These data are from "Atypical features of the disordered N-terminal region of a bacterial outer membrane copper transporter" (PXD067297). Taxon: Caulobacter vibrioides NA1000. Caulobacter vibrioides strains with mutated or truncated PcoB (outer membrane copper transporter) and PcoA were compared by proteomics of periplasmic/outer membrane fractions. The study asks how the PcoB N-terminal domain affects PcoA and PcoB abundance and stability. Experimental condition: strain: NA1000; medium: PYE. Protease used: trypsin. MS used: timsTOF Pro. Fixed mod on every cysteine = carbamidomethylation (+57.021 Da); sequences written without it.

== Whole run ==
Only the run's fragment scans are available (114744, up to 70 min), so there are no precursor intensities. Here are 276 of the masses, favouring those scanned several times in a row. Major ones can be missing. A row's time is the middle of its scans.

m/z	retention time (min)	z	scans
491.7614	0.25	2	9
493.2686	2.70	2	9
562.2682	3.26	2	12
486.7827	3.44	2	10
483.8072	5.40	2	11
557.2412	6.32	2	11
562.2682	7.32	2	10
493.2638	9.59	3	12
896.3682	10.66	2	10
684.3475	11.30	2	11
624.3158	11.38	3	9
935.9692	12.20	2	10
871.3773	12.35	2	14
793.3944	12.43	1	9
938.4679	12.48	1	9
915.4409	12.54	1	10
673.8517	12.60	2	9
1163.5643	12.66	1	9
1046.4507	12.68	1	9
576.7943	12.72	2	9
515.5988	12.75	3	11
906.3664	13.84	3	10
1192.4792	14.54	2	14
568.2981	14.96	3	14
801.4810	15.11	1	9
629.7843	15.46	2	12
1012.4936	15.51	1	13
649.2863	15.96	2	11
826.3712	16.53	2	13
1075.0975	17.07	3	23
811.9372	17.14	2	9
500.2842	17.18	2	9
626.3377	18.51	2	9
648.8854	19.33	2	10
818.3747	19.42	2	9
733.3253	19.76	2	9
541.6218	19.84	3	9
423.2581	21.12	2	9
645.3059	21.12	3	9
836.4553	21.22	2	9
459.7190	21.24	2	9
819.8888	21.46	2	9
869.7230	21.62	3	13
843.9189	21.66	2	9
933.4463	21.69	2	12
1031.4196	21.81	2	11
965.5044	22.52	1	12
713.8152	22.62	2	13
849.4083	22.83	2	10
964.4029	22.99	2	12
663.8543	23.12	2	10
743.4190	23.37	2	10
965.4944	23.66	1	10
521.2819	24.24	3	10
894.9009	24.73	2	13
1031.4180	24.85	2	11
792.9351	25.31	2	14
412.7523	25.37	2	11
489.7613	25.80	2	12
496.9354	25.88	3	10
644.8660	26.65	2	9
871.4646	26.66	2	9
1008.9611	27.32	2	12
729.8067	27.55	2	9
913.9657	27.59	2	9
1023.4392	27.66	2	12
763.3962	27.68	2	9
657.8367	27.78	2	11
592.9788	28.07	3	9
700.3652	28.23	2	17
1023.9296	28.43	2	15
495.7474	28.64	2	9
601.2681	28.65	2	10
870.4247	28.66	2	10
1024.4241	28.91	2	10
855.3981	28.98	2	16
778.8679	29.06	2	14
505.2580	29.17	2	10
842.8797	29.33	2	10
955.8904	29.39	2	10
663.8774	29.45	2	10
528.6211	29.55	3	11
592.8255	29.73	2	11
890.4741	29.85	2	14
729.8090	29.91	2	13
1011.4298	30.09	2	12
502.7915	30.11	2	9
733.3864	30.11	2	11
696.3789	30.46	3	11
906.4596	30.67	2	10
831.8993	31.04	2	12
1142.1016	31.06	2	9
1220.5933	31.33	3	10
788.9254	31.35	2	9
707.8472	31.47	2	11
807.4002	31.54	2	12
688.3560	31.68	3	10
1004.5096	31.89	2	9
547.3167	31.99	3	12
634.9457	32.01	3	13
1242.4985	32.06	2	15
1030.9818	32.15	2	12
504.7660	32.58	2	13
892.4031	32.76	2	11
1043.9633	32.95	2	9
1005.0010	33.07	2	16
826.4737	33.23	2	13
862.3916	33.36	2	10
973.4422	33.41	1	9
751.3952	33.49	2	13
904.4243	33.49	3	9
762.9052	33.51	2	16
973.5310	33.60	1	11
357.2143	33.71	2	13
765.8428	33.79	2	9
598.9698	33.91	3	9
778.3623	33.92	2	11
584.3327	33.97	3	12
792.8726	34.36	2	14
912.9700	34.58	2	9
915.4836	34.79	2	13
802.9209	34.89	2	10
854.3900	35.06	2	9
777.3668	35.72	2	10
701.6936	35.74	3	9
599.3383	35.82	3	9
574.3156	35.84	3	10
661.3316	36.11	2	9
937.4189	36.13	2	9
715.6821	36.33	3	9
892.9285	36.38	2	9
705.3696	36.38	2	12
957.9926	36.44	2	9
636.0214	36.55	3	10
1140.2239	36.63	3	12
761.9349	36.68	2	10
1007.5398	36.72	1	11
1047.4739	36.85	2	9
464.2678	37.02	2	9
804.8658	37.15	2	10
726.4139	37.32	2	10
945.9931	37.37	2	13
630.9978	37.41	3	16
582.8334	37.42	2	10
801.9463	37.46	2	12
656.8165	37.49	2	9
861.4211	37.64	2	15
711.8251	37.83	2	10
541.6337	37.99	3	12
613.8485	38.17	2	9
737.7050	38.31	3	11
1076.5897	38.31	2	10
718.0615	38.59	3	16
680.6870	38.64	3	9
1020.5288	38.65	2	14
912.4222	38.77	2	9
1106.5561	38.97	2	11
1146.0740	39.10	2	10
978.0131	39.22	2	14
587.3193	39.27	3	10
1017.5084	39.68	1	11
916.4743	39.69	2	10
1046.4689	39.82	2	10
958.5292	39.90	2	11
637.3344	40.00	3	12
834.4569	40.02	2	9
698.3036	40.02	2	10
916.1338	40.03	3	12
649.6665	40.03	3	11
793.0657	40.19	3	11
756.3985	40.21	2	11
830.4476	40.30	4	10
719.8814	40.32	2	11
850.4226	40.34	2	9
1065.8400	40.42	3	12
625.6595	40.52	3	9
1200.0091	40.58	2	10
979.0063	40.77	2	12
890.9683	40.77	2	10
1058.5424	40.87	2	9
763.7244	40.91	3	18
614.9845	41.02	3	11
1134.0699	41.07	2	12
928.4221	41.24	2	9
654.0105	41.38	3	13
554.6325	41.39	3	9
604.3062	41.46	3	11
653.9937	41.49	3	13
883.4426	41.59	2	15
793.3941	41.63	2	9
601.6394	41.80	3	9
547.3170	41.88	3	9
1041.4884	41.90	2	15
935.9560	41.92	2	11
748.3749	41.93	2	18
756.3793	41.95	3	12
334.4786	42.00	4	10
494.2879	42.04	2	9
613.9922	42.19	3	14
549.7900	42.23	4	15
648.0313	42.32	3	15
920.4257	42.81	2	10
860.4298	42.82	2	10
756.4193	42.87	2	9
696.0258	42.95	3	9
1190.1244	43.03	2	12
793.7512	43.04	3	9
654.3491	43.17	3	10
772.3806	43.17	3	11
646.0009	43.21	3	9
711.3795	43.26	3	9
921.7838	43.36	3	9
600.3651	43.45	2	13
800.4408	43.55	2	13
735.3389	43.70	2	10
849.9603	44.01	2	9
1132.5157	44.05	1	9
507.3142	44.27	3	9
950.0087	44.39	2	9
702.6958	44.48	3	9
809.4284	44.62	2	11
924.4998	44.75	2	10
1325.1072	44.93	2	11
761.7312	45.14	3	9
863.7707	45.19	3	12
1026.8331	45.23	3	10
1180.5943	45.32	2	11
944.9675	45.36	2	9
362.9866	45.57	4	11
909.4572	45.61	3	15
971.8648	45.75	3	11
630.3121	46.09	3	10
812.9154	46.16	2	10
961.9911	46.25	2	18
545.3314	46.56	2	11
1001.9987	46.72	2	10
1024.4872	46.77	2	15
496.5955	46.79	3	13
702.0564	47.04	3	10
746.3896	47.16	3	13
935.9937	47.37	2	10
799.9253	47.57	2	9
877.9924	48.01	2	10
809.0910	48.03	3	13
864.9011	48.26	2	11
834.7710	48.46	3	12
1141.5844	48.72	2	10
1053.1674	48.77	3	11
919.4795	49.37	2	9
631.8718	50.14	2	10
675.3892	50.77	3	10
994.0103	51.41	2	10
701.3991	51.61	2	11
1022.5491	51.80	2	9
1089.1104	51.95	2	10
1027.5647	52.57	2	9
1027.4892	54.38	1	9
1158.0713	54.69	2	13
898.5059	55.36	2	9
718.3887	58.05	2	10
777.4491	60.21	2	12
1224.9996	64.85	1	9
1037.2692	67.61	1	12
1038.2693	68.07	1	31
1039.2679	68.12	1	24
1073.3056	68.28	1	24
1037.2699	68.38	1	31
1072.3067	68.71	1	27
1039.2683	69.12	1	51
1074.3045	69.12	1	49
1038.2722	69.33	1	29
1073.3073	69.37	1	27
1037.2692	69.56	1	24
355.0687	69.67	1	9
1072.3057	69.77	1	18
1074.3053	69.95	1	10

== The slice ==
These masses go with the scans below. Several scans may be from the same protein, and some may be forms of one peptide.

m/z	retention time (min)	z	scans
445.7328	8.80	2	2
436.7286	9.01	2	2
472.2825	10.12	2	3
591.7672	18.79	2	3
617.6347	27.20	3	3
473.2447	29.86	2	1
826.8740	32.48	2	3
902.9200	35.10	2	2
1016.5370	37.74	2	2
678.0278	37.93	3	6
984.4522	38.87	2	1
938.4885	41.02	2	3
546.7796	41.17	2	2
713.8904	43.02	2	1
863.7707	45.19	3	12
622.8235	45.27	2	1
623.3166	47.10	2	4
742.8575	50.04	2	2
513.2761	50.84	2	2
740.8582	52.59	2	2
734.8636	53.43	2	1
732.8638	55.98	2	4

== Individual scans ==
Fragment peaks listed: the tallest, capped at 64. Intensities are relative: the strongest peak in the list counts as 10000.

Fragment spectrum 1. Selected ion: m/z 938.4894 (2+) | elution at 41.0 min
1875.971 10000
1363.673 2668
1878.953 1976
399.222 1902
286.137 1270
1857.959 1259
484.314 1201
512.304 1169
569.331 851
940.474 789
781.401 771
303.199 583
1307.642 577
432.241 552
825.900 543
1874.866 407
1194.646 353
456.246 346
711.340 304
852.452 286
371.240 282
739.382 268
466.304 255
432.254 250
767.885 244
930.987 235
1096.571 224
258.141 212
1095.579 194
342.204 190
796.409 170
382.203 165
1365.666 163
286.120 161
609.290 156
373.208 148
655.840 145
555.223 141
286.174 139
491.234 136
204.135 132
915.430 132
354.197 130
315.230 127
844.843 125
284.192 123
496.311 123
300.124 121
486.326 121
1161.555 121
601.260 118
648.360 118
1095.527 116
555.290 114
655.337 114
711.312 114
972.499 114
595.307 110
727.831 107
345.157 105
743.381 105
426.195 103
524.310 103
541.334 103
Peptide matches:
#1 IIDGLGPDGVSAVSYEVGK - very strong, 99%
From: NADH-quinone oxidoreductase chain L (nuoL, A0A0H3C8S0)
Peak labels:
y2	204.135
internal IDG	286.137
y3-NH3	286.174
y3	303.199
b3	342.204
b4	399.222
y4	432.241
a5	484.314
b5	512.304
a6	541.334
b6	569.331
y5	595.307
b7-H2O	648.360
y15^2	739.382
y16^2	767.885
b8	781.401
y8	852.452
b12	1095.579
b13	1194.646
y13	1307.642
parent	1875.971

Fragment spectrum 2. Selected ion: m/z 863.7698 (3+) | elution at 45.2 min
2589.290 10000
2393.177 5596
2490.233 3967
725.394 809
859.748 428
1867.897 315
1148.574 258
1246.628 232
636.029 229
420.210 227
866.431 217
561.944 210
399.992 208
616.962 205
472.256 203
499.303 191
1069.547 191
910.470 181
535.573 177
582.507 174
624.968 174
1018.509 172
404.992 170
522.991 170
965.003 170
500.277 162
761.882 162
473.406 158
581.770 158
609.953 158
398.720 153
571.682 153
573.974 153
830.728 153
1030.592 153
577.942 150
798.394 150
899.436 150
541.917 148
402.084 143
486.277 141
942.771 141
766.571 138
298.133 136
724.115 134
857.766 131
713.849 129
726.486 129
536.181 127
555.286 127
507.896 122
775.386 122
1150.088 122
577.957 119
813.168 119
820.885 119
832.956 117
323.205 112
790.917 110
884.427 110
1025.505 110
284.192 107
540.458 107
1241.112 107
Peptide matches:
#1 VPPGGFIAMAQPLKDGQVTFDDGTK - strong, 90%
From: Cytochrome c1 (CCNA_00507, A0A0H3C704)
Peak labels:
y4	420.210
internal PGGFI	472.256
b6	555.286
y23^3	798.394
parent-H2O^3	857.766
b11	1069.547
y22^2	1148.574
y23	2393.177
y24	2490.233
parent	2589.290

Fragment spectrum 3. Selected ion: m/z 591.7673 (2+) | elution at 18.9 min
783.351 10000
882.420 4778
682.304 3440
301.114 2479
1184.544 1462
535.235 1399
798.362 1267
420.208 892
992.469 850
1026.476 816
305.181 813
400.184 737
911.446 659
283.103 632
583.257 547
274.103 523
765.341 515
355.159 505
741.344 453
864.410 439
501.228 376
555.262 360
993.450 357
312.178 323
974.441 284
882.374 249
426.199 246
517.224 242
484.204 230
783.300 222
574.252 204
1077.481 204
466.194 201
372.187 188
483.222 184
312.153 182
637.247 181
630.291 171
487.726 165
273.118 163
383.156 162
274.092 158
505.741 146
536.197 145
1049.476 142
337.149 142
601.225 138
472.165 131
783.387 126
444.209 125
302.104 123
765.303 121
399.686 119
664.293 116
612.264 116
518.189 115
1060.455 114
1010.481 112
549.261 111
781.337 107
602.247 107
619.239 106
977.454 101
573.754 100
Peptide matches:
#1 DGQVTFDDGTK - very strong, 99%
From: Cytochrome c1 (CCNA_00507, A0A0H3C704)
Peak labels:
a3	273.118
internal DGT	274.103
b3-H2O	283.103
b3	301.114
y3	305.181
a4	372.187
b4-NH3	383.156
b4	400.184
y4	420.208
b5-H2O	483.222
b5-NH3	484.204
b5	501.228
y9^2	505.741
y5-H2O	517.224
y5	535.235
parent-NH3^2	583.257
b6-H2O	630.291
y6-H2O	664.293
y6	682.304
y7-H2O	765.341
y7	783.351
y8-H2O	864.410
y8	882.420
y9-H2O	992.469
y9-NH3	993.450
y9	1010.481

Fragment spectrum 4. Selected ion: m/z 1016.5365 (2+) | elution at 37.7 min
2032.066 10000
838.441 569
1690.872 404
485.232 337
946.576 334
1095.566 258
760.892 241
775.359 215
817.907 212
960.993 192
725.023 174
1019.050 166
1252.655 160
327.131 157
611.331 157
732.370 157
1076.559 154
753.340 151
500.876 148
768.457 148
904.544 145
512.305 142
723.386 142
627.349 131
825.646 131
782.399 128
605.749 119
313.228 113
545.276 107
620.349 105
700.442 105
Peptide matches:
#1 IIDGLGPDGVSAVSYEVGKR - strong, 90%
From: NADH-quinone oxidoreductase chain L (nuoL, A0A0H3C8S0)
Peak labels:
b5	512.305
y14-H2O^2	723.386
y14^2	732.370
y15^2	760.892
b9	838.441
b12	1095.566
y17	1690.872
parent	2032.066

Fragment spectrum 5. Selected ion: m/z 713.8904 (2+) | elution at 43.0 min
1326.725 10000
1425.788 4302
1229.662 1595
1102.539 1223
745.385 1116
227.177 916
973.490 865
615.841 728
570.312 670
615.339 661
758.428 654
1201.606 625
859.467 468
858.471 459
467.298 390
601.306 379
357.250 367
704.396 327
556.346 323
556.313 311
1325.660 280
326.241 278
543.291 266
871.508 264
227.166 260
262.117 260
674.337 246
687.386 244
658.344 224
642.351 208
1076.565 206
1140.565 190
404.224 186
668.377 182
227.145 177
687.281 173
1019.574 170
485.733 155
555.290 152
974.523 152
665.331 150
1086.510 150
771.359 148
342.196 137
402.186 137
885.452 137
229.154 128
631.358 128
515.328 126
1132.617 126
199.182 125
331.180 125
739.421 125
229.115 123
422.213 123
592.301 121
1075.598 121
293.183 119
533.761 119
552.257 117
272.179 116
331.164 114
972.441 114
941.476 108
Peptide matches:
#1 VPPGGFIAMAQPLK picked at isotope +1 - moderate, 70%
From: Cytochrome c1 (CCNA_00507, A0A0H3C704), if the peptide is right
Peak labels:
internal GGF	262.117
y3	357.250
y4-H2O	467.298
internal PGGFIA	543.291
b6	555.290
y5	556.346
y12^2	615.339
y12^2+i	615.841
b7	668.377
y6	687.386
parent-H2O^2	704.396
b8	739.421
y7	758.428
y8	871.508
y10	1075.598
y11	1132.617
y12	1229.662
y13	1326.725
parent	1425.788

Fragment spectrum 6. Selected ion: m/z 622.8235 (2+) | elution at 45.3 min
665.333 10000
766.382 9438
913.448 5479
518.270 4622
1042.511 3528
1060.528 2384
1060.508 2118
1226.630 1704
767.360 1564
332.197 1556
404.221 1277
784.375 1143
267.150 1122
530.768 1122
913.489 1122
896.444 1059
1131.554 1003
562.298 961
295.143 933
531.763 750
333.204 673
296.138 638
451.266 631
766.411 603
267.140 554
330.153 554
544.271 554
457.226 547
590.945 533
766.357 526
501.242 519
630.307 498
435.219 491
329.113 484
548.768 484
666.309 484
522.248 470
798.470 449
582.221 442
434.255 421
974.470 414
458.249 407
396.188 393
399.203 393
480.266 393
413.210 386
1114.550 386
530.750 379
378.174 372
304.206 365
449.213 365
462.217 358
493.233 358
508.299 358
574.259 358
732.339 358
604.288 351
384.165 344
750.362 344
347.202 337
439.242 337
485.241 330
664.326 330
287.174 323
Peptide matches:
#1 LAFFTFNGTAR - very strong, 99%
From: NADH-quinone oxidoreductase chain L (nuoL, A0A0H3C8S0)
Peak labels:
internal FF-CO	267.150
internal FF	295.143
a3	304.206
b3	332.197
y3	347.202
internal FFT	396.188
y4	404.221
y8^2	457.226
y5-NH3	501.242
y5	518.270
y9-NH3^2	522.248
y9^2	530.768
b5-H2O	562.298
y6	665.333
y7	766.382
y8	913.448
y9-H2O	1042.511
y9	1060.528
y10	1131.554

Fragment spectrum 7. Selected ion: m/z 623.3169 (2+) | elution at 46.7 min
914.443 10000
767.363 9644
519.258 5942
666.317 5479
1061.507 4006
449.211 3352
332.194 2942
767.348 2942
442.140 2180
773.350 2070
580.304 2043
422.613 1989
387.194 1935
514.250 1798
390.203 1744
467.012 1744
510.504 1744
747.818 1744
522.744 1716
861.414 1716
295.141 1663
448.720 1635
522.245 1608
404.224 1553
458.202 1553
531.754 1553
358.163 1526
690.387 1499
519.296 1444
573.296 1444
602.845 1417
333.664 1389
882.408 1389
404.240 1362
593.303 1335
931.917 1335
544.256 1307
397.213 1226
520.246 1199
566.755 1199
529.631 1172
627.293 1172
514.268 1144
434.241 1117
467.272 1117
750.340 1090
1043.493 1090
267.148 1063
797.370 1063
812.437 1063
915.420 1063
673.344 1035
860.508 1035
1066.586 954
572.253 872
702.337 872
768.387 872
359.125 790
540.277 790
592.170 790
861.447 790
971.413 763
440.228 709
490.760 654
Relative to scan 6, this peptide measures about 0.99 Da heavier. Recurring here: that scan's b3 and y4. Shifted by that mass: scan 6's y5 to 519.258, y6 to 666.317, y7 to 767.363, y8 to 914.443, y9 to 1061.507.
Peptide matches:
#1 LAFFTFN[+0.9840]GTAR - very strong, 99%
From: NADH-quinone oxidoreductase chain L (nuoL, A0A0H3C8S0)
Peak labels:
internal FF-CO	267.148
internal FF	295.141
b3	332.194
y6^2	333.664
y4-NH3	387.194
y4	404.224
y8-H2O^2	448.720
y8-NH3^2	449.211
y5	519.258
y9-H2O^2	522.245
y9-NH3^2	522.744
b5	580.304
y6	666.317
y7-NH3	750.340
y7	767.363
b8-NH3	882.408
y8	914.443
y9-H2O	1043.493
y9	1061.507

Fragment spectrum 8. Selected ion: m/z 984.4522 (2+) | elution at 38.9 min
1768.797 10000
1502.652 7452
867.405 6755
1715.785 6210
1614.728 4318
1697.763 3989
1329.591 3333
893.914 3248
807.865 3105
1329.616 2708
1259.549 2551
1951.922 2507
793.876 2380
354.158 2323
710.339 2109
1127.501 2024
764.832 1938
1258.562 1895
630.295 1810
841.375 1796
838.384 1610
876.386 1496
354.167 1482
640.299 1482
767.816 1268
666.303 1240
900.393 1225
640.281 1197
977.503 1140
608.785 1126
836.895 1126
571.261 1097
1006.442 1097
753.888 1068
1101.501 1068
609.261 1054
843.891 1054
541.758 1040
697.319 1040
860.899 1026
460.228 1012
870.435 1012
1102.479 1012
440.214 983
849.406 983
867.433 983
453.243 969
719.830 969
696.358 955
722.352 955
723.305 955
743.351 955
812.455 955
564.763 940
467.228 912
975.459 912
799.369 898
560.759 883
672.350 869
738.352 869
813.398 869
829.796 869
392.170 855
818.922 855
Peptide matches:
#1 IGPGQHYNPYMAGDLTAY - strong, 90%
From: Cytochrome c1 (CCNA_00507, A0A0H3C704)
Peak labels:
y3	354.167
b5	453.243
y7	710.339
b15-NH3^2	799.369
b15^2	807.865
y8	841.375
b8-H2O	849.406
b8	867.405
b17^2	893.914
parent-H2O^2	975.459
y10	1101.501
b11	1258.562
b12	1329.616
b15	1614.728
b16-H2O	1697.763
b16	1715.785
b17-H2O	1768.797

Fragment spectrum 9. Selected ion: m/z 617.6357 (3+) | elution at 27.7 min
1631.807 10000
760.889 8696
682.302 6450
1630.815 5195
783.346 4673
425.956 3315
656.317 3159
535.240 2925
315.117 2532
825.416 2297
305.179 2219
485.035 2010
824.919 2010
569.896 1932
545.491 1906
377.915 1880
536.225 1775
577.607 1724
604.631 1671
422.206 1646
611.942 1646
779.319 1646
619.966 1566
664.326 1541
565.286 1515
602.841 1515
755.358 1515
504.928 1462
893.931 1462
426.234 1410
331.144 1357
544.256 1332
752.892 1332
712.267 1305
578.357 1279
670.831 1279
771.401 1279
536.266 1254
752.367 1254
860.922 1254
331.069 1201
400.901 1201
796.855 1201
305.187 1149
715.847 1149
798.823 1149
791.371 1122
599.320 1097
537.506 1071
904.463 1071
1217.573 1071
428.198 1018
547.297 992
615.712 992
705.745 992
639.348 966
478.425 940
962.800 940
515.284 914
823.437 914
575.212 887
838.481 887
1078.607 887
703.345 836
Relative to scan 3, the neutral mass is about 668.37 Da heavier. Recurring here: that scan's y3, y5, y6 and y7.
Peptide matches:
#1 MAQPLKDGQVTFDDGTK - strong, 90%
From: Cytochrome c1 (CCNA_00507, A0A0H3C704)
Peak labels:
y3	305.179
b3	331.144
b4	428.198
y5	535.240
internal PLKDGQ	639.348
y6	682.302
y13-H2O^2	703.345
y14-NH3^2	752.367
y14^2	760.889
y7	783.346
y15^2	824.919
y15^2+i	825.416
y15-H2O	1630.815
y15-NH3	1631.807

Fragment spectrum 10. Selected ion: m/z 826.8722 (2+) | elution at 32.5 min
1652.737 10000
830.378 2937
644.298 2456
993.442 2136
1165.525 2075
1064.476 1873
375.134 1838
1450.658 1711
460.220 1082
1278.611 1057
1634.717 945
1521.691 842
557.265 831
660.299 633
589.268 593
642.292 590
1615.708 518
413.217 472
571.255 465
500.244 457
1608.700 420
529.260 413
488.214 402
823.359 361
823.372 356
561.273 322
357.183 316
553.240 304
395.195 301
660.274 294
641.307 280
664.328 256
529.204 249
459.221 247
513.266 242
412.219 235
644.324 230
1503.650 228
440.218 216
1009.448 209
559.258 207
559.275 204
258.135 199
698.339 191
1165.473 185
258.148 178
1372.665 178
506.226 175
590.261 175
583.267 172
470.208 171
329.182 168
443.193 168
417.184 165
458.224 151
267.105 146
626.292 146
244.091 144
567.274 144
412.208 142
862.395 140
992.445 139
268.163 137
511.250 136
Peptide matches:
#1 MAGDLTAYWSGSHEK - very strong, 99%
From: Cytochrome c1 (CCNA_00507, A0A0H3C704)
Peak labels:
internal AGD	244.091
y2-H2O	258.148
b4	375.134
y3	413.217
a5	460.220
b5-H2O	470.208
b5	488.214
y4	500.244
y5	557.265
a6	561.273
b6-H2O	571.255
y10^2	583.267
b6	589.268
y6-H2O	626.292
b7-H2O	642.292
y6	644.298
b7	660.299
b8	823.372
y7	830.378
y8	993.442
b9	1009.448
y9	1064.476
y10	1165.525
y11	1278.611
y13	1450.658
y14	1521.691
parent	1652.737

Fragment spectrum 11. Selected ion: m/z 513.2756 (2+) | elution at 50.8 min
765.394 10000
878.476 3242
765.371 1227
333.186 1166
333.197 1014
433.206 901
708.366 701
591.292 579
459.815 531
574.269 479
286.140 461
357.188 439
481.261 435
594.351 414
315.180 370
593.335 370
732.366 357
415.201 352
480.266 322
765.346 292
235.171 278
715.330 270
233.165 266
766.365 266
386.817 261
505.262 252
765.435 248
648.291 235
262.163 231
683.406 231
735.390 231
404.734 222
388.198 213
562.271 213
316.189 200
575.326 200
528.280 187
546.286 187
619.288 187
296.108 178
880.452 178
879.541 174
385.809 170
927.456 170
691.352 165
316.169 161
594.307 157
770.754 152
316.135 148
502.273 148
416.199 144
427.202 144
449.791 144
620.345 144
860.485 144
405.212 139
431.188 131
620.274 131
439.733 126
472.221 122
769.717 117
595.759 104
Peptide matches:
#1 FLGDLFWK - very strong, 99%
From: NADH-quinone oxidoreductase chain L (nuoL, A0A0H3C8S0)
Peak labels:
a2	233.165
internal LGD	286.140
y2-H2O	315.180
y2-NH3	316.169
y2	333.197
a4	405.212
b4-H2O	415.201
b4	433.206
y3	480.266
b5-H2O	528.280
b5	546.286
y4	593.335
y5-NH3	691.352
y5	708.366
y6	765.394
y7	878.476

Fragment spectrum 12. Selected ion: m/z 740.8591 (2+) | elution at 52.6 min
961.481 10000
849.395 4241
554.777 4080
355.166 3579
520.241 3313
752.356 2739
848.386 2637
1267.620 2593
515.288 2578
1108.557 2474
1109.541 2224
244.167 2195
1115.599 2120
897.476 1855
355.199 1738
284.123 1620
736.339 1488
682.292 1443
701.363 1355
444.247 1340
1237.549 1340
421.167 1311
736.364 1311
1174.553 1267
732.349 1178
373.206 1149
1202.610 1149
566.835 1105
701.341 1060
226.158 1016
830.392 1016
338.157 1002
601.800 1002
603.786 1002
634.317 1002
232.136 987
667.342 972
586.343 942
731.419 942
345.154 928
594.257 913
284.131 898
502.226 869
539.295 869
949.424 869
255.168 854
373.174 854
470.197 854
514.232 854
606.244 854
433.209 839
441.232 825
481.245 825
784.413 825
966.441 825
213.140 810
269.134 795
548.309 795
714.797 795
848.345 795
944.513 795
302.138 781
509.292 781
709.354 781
Peptide matches:
#1 DVSAFLM[+15.9949]WAAEPK - very strong, 99%
From: Cytochrome c1 (CCNA_00507, A0A0H3C704)
Peak labels:
y2	244.167
b3-H2O	284.123
b3	302.138
b4-H2O	355.166
y3-H2O	355.199
b4	373.174
y3	373.206
y4	444.247
y8^2	481.245
b5-H2O	502.226
y5	515.288
b5	520.241
y9^2	554.777
y6	701.363
parent-NH3^2	732.349
y7-H2O	830.392
y7	848.386
y8	961.481
b8	966.441
y9	1108.557
b11	1237.549

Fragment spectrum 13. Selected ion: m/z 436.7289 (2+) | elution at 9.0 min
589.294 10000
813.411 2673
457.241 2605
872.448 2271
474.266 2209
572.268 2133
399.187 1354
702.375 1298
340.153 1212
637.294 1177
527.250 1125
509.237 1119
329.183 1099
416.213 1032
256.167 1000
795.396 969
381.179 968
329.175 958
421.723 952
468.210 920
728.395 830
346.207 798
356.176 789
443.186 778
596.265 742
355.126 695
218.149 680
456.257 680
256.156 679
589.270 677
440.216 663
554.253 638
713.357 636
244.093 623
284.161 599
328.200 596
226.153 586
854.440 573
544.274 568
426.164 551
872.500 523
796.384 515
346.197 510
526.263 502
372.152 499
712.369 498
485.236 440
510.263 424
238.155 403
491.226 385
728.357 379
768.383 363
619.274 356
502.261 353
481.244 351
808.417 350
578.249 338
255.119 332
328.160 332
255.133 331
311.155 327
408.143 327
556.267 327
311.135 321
Peptide matches:
#1 ST[-18.0106]LDQQAK - weak, 55%
#2 S[-18.0106]TLDQQAK - very weak, 35%
From: Cytochrome c1 (CCNA_00507, A0A0H3C704)
Peak labels for the first candidate:
y2	218.149
internal DQ	244.093
a3	256.167
b3	284.161
internal QQA	328.160
y3-H2O	328.200
y3-NH3	329.183
y3	346.207
internal DQQ	372.152
b4-H2O	381.179
b4	399.187
internal T[-18.0106]LDQ	440.216
internal DQQA	443.186
y4-H2O	456.257
y4-NH3	457.241
y4	474.266
internal LDQQ	485.236
b5-H2O	509.237
b5	527.250
y5-NH3	572.268
y5	589.294
b6-H2O	637.294
y6	702.375
y7-NH3	768.383
parent	872.448

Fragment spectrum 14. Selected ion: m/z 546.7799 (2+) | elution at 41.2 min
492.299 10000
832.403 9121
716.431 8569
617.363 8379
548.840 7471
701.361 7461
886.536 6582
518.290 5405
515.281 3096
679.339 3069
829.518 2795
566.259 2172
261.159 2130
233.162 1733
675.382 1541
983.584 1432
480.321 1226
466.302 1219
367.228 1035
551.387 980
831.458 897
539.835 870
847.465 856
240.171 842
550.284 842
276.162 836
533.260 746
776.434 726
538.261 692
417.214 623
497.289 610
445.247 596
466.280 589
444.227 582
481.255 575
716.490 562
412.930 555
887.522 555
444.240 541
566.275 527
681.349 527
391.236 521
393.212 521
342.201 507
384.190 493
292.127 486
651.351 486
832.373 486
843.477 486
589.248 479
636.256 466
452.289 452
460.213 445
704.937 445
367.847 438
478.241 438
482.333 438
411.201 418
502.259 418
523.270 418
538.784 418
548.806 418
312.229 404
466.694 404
Compared with scan 12, the neutral mass is about 388.16 Da lighter. The peaks in common include scan 12's y4, y5 and y6.
Peptide matches:
#1 FLMWAAEPK - very strong, 98%
From: Cytochrome c1 (CCNA_00507, A0A0H3C704)
Peak labels:
a2	233.162
b2	261.159
y4	444.240
y5	515.281
parent-NH3^2	538.261
y6	701.361
y7	832.403

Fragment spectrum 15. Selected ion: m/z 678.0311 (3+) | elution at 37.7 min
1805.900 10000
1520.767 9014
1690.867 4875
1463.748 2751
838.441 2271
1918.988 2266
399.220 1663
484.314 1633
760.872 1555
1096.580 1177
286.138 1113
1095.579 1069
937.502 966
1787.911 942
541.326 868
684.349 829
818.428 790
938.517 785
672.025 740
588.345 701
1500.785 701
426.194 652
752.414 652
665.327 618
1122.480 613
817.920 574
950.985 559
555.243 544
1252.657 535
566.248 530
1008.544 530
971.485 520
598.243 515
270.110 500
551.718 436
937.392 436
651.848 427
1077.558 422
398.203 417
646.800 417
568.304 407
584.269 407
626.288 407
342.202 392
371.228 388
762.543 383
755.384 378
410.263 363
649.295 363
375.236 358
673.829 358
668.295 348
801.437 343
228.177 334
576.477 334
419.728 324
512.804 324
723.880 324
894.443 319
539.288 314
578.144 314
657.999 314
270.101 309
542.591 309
The same neutral mass as scan 4, at another charge and at about the same time. The peaks in common include that scan's b9, b12 and y17.
Peptide matches:
#1 IIDGLGPDGVSAVSYEVGKR - very strong, 99%
From: NADH-quinone oxidoreductase chain L (nuoL, A0A0H3C8S0)
Peak labels:
internal GPD	270.110
internal IDG	286.138
b3	342.202
a4	371.228
b4	399.220
y7^2	419.728
y10-H2O^2	539.288
y5	588.345
parent-H2O^3	672.025
b9	838.441
y18-H2O^2	894.443
b10	937.502
y19-H2O^2	950.985
y9	1008.544
b12-H2O	1077.558
b12	1095.579
b12+i	1096.580
y14	1463.748
y15	1520.767
y17	1690.867
y18-H2O	1787.911
y18	1805.900
y19	1918.988

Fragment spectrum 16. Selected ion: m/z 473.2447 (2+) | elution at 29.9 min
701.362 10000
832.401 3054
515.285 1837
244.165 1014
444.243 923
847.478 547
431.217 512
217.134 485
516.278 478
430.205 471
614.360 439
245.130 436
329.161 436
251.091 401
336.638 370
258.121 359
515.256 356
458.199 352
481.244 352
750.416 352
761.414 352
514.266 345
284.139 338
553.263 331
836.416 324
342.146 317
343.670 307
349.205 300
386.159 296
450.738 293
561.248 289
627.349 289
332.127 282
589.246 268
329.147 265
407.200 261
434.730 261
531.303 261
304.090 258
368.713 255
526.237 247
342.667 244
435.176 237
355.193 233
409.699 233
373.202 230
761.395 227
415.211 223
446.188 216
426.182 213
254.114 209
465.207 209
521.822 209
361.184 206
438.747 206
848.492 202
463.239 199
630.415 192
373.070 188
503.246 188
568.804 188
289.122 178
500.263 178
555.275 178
Relative to scan 14, this peptide measures about 147.07 Da lighter. Recurring here: scan 14's y4, y5, y6 and y7.
Peptide matches:
#1 LMWAAEPK - very strong, 99%
From: Cytochrome c1 (CCNA_00507, A0A0H3C704)
Peak labels:
a2	217.134
y2	244.165
b2	245.130
internal WAA	329.161
y6-NH3^2	342.667
y3-H2O	355.193
y3	373.202
b3	431.217
y4	444.243
internal WAAE	458.199
y5	515.285
b5-H2O	555.275
y6	701.362
y7	832.401

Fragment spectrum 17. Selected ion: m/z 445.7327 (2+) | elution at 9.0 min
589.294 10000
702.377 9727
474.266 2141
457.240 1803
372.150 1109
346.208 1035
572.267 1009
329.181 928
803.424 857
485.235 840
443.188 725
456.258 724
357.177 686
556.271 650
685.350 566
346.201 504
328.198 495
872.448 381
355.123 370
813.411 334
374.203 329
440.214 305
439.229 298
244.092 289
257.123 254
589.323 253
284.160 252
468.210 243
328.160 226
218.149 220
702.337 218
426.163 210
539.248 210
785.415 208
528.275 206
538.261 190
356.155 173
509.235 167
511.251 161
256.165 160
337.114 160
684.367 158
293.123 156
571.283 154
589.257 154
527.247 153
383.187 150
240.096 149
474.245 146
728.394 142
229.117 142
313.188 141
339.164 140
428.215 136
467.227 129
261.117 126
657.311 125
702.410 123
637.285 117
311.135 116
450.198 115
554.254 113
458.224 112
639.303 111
Peptide matches:
#1 STLDQQAK - very strong, 99%
From: Cytochrome c1 (CCNA_00507, A0A0H3C704)
Peak labels:
y2	218.149
internal LD	229.117
internal DQ	244.092
internal QQ	257.123
b3-H2O	284.160
internal QQA	328.160
y3-H2O	328.198
y3-NH3	329.181
y3	346.208
internal LDQ	357.177
internal DQQ	372.150
internal DQQA	443.188
y4-H2O	456.258
y4-NH3	457.240
internal TLDQ	458.224
y4	474.266
internal LDQQ	485.235
b5-H2O	527.247
y5-H2O	571.283
y5-NH3	572.267
y5	589.294
y6-H2O	684.367
y6-NH3	685.350
y6	702.377
y7-H2O	785.415
y7	803.424

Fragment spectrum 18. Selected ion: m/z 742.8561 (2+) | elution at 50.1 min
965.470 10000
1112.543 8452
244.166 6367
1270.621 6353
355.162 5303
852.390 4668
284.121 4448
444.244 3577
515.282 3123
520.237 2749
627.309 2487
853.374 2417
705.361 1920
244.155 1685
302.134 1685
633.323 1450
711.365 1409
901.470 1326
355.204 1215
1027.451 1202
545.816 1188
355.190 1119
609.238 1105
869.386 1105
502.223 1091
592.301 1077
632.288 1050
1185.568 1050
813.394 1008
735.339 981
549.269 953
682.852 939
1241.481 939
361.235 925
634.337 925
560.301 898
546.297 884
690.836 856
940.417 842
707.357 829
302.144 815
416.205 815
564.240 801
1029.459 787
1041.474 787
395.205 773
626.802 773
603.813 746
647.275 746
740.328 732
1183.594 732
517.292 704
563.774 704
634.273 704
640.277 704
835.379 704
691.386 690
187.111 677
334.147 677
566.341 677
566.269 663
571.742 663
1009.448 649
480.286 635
Against scan 12, this peptide measures about 3.99 Da heavier. Recurring here: scan 12's b3, b5, y2, y4 and y5. Moved by the same mass: scan 12's y6 to 705.361, y7 to 852.390, y8 to 965.470, y9 to 1112.543.
Peptide matches:
#1 DVSAFLM[+15.9949]W[+3.9949]AAEPK - strong, 90%
From: Cytochrome c1 (CCNA_00507, A0A0H3C704)
Peak labels:
a2	187.111
y2	244.166
b3-H2O	284.121
b3	302.134
b4-H2O	355.162
y3-H2O	355.204
y4	444.244
b5-H2O	502.223
y5	515.282
b5	520.237
y10^2	592.301
y11-H2O^2	626.802
y11-NH3^2	627.309
b6	633.323
y6	705.361
y7-NH3	835.379
y7	852.390
y8	965.470
b9	1041.474
y9	1112.543
y10	1183.594
y11	1270.621

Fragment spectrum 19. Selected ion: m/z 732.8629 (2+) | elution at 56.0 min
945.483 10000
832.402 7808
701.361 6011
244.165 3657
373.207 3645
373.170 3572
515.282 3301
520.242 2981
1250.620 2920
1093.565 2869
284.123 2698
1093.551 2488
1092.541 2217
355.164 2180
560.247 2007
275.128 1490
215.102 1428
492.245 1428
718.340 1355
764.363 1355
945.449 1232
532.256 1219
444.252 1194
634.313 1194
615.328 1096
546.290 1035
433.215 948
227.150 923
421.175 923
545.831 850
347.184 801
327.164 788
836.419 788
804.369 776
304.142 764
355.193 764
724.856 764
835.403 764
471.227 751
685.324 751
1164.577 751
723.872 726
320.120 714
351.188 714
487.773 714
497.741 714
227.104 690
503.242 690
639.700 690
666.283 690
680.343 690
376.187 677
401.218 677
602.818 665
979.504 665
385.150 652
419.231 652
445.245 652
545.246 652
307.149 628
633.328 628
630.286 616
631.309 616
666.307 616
Compared with scan 12, the neutral mass is about 15.99 Da lighter. Recurring here: scan 12's b4, b5, y2, y3, y4, y5 and y6. Shifted by that mass: scan 12's y7 to 832.402, y8 to 945.483, y9 to 1092.541.
Peptide matches:
#1 DVSAFLMWAAEPK - very strong, 99%
From: Cytochrome c1 (CCNA_00507, A0A0H3C704)
Peak labels:
b2	215.102
internal EP	227.104
y2	244.165
b3-H2O	284.123
y6^2	351.188
b4-H2O	355.164
y3-H2O	355.193
b4	373.170
y3	373.207
internal SAFL	419.231
y4	444.252
a5	492.245
y5	515.282
b5	520.242
b6	633.328
y6	701.361
b7	764.363
y7	832.402
y8	945.483
y9	1092.541
y9+i	1093.551
y11	1250.620

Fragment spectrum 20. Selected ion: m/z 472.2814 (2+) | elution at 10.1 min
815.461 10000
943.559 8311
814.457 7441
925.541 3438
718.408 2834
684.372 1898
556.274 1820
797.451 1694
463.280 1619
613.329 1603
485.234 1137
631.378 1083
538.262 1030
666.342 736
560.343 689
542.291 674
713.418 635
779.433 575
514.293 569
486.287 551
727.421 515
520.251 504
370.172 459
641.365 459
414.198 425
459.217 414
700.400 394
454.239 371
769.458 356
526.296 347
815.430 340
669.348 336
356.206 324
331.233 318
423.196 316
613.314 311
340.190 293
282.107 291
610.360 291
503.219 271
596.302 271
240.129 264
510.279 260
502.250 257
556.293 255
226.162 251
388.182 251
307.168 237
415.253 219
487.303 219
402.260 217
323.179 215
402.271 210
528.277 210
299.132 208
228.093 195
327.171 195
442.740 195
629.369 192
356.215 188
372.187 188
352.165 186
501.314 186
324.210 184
Peptide matches:
#1 KPSASAAAIK - very strong, 99%
From: NADH-quinone oxidoreductase chain L (nuoL, A0A0H3C8S0)
Peak labels:
b7^2	307.168
y3	331.233
y4	402.271
internal PSASA	414.198
parent-H2O^2	463.280
internal PSASAA	485.234
b6	542.291
y6	560.343
b7-NH3	596.302
b7	613.329
y7	631.378
b8	684.372
y8-H2O	700.400
y8	718.408
a9	769.458
b9-H2O	779.433
b9	797.451
y9	815.461
parent	943.559

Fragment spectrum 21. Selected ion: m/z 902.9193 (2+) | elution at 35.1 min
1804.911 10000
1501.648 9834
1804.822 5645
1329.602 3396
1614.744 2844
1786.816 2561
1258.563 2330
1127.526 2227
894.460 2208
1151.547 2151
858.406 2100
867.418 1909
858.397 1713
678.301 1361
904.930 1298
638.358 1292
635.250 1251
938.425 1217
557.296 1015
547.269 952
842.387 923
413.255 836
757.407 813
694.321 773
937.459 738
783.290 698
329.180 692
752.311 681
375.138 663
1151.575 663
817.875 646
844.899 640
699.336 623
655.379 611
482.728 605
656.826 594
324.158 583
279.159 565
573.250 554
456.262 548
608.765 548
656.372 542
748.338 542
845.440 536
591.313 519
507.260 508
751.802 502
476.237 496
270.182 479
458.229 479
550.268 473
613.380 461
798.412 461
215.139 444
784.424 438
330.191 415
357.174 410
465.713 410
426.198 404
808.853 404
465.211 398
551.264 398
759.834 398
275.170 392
Against scan 8, the neutral mass is about 163.07 Da lighter. Recurring here: that scan's b8, b11, b12 and b15. Moved by the same mass: scan 8's y7 to 547.269 (y6 here), y8 to 678.301 (y7 here), y10 to 938.425 (y9 here).
Peptide matches:
#1 IGPGQHYNPYMAGDLTA - very strong, 99%
From: Cytochrome c1 (CCNA_00507, A0A0H3C704)
Peak labels:
internal AGDL	357.174
y5-H2O	458.229
y5	476.237
b9^2	482.728
y6	547.269
internal PYMAGD	635.250
y7	678.301
y15-H2O^2	808.853
y15^2	817.875
b16^2	858.397
b8	867.418
y9	938.425
b10	1127.526
b11	1258.563
b12	1329.602
b14	1501.648
b15	1614.744
parent	1804.822

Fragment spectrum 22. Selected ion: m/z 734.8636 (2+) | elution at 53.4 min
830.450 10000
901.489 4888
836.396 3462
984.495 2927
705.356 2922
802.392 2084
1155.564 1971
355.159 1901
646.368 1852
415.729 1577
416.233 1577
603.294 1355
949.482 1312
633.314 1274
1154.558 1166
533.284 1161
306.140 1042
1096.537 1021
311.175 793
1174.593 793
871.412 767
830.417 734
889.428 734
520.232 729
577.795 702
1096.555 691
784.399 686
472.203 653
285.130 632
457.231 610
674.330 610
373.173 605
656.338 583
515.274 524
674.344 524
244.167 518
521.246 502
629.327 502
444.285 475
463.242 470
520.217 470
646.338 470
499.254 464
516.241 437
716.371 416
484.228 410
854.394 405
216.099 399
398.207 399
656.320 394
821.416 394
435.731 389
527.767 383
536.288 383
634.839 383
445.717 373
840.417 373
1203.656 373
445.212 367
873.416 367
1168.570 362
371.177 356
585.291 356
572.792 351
Relative to scan 19, the neutral mass is about 4.00 Da heavier. The peaks in common include that scan's b4, b5, b6, y2 and y5. Shifted by that mass: that scan's y6 to 705.356, y7 to 836.396, y8 to 949.482, y9 to 1096.555.
Peptide matches:
#1 DVSAFLMW[+3.9949]AAEPK - strong, 90%
From: Cytochrome c1 (CCNA_00507, A0A0H3C704)
Peak labels:
y2	244.167
b4-H2O	355.159
b4	373.173
y5	515.274
b5	520.232
b6	633.314
y6	705.356
y7	836.396
y8	949.482
y9	1096.555

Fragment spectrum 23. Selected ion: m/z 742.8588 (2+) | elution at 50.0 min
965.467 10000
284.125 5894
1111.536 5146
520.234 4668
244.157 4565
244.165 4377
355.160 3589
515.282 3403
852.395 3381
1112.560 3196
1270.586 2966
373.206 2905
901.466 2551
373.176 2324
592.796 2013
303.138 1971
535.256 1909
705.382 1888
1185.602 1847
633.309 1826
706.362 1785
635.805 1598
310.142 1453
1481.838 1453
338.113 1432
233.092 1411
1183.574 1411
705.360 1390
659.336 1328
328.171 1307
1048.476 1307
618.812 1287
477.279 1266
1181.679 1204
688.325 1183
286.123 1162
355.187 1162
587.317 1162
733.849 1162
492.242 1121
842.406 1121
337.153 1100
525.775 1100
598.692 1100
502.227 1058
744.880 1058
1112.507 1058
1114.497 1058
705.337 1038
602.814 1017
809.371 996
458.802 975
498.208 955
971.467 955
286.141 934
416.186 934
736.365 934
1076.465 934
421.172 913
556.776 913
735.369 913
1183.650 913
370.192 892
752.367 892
The same precursor as scan 18 and at about the same time. Recurring here: that scan's b5, y2, y5, y6, y7, y8, y9 and y10.
Peptide matches:
#1 DVSAFLM[+15.9949]W[+3.9949]AAEPK - strong, 90%
From: Cytochrome c1 (CCNA_00507, A0A0H3C704)
Peak labels:
y2	244.165
b3-H2O	284.125
b4-H2O	355.160
b4	373.176
y3	373.206
a5	492.242
b5-H2O	502.227
y5	515.282
b5	520.234
y9^2	556.776
y11^2	635.805
y6-NH3	688.325
y6	705.360
parent-H2O^2	733.849
y7	852.395
y8	965.467
b10	1112.507
y9	1112.560
y10	1183.574

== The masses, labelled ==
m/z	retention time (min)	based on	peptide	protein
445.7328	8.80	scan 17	STLDQQAK	Cytochrome c1 (A0A0H3C704)
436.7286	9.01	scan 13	ST[-18.0106]LDQQAK (site uncertain)	Cytochrome c1 (A0A0H3C704)
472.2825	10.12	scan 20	KPSASAAAIK	nuoL
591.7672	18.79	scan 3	DGQVTFDDGTK	Cytochrome c1 (A0A0H3C704)
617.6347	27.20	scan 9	MAQPLKDGQVTFDDGTK	Cytochrome c1 (A0A0H3C704)
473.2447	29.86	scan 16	LMWAAEPK	Cytochrome c1 (A0A0H3C704)
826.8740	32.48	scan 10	MAGDLTAYWSGSHEK	Cytochrome c1 (A0A0H3C704)
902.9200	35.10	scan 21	IGPGQHYNPYMAGDLTA	Cytochrome c1 (A0A0H3C704)
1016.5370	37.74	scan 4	IIDGLGPDGVSAVSYEVGKR	nuoL
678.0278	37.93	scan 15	IIDGLGPDGVSAVSYEVGKR	nuoL
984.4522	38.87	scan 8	IGPGQHYNPYMAGDLTAY	Cytochrome c1 (A0A0H3C704)
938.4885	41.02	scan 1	IIDGLGPDGVSAVSYEVGK	nuoL
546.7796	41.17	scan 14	FLMWAAEPK	Cytochrome c1 (A0A0H3C704)
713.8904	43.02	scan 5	VPPGGFIAMAQPLK picked at isotope +1 (uncertain)	Cytochrome c1 (A0A0H3C704), if the peptide is right
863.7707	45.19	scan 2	VPPGGFIAMAQPLKDGQVTFDDGTK	Cytochrome c1 (A0A0H3C704)
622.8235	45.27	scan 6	LAFFTFNGTAR	nuoL
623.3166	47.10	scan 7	LAFFTFN[+0.9840]GTAR	nuoL
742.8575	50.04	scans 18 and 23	DVSAFLM[+15.9949]W[+3.9949]AAEPK	Cytochrome c1 (A0A0H3C704)
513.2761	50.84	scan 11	FLGDLFWK	nuoL
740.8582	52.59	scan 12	DVSAFLM[+15.9949]WAAEPK	Cytochrome c1 (A0A0H3C704)
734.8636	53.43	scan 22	DVSAFLMW[+3.9949]AAEPK	Cytochrome c1 (A0A0H3C704)
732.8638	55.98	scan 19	DVSAFLMWAAEPK	Cytochrome c1 (A0A0H3C704)

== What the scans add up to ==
- Scans 1, 4, 6, 7, 11, 15 and 20: 5 peptides of NADH-quinone oxidoreductase chain L (nuoL, A0A0H3C8S0). These scans cover residues 161-170, 450-460, 622-629 and 635-654 of its 686 residues.
- Scans 2, 3, 8, 9, 10, 12, 13, 14, 16, 17, 18, 19, 21, 22 and 23: 10 peptides of Cytochrome c1 (CCNA_00507, A0A0H3C704). These scans cover residues 176-246 of its 281 residues. Scan 5 may belong here too.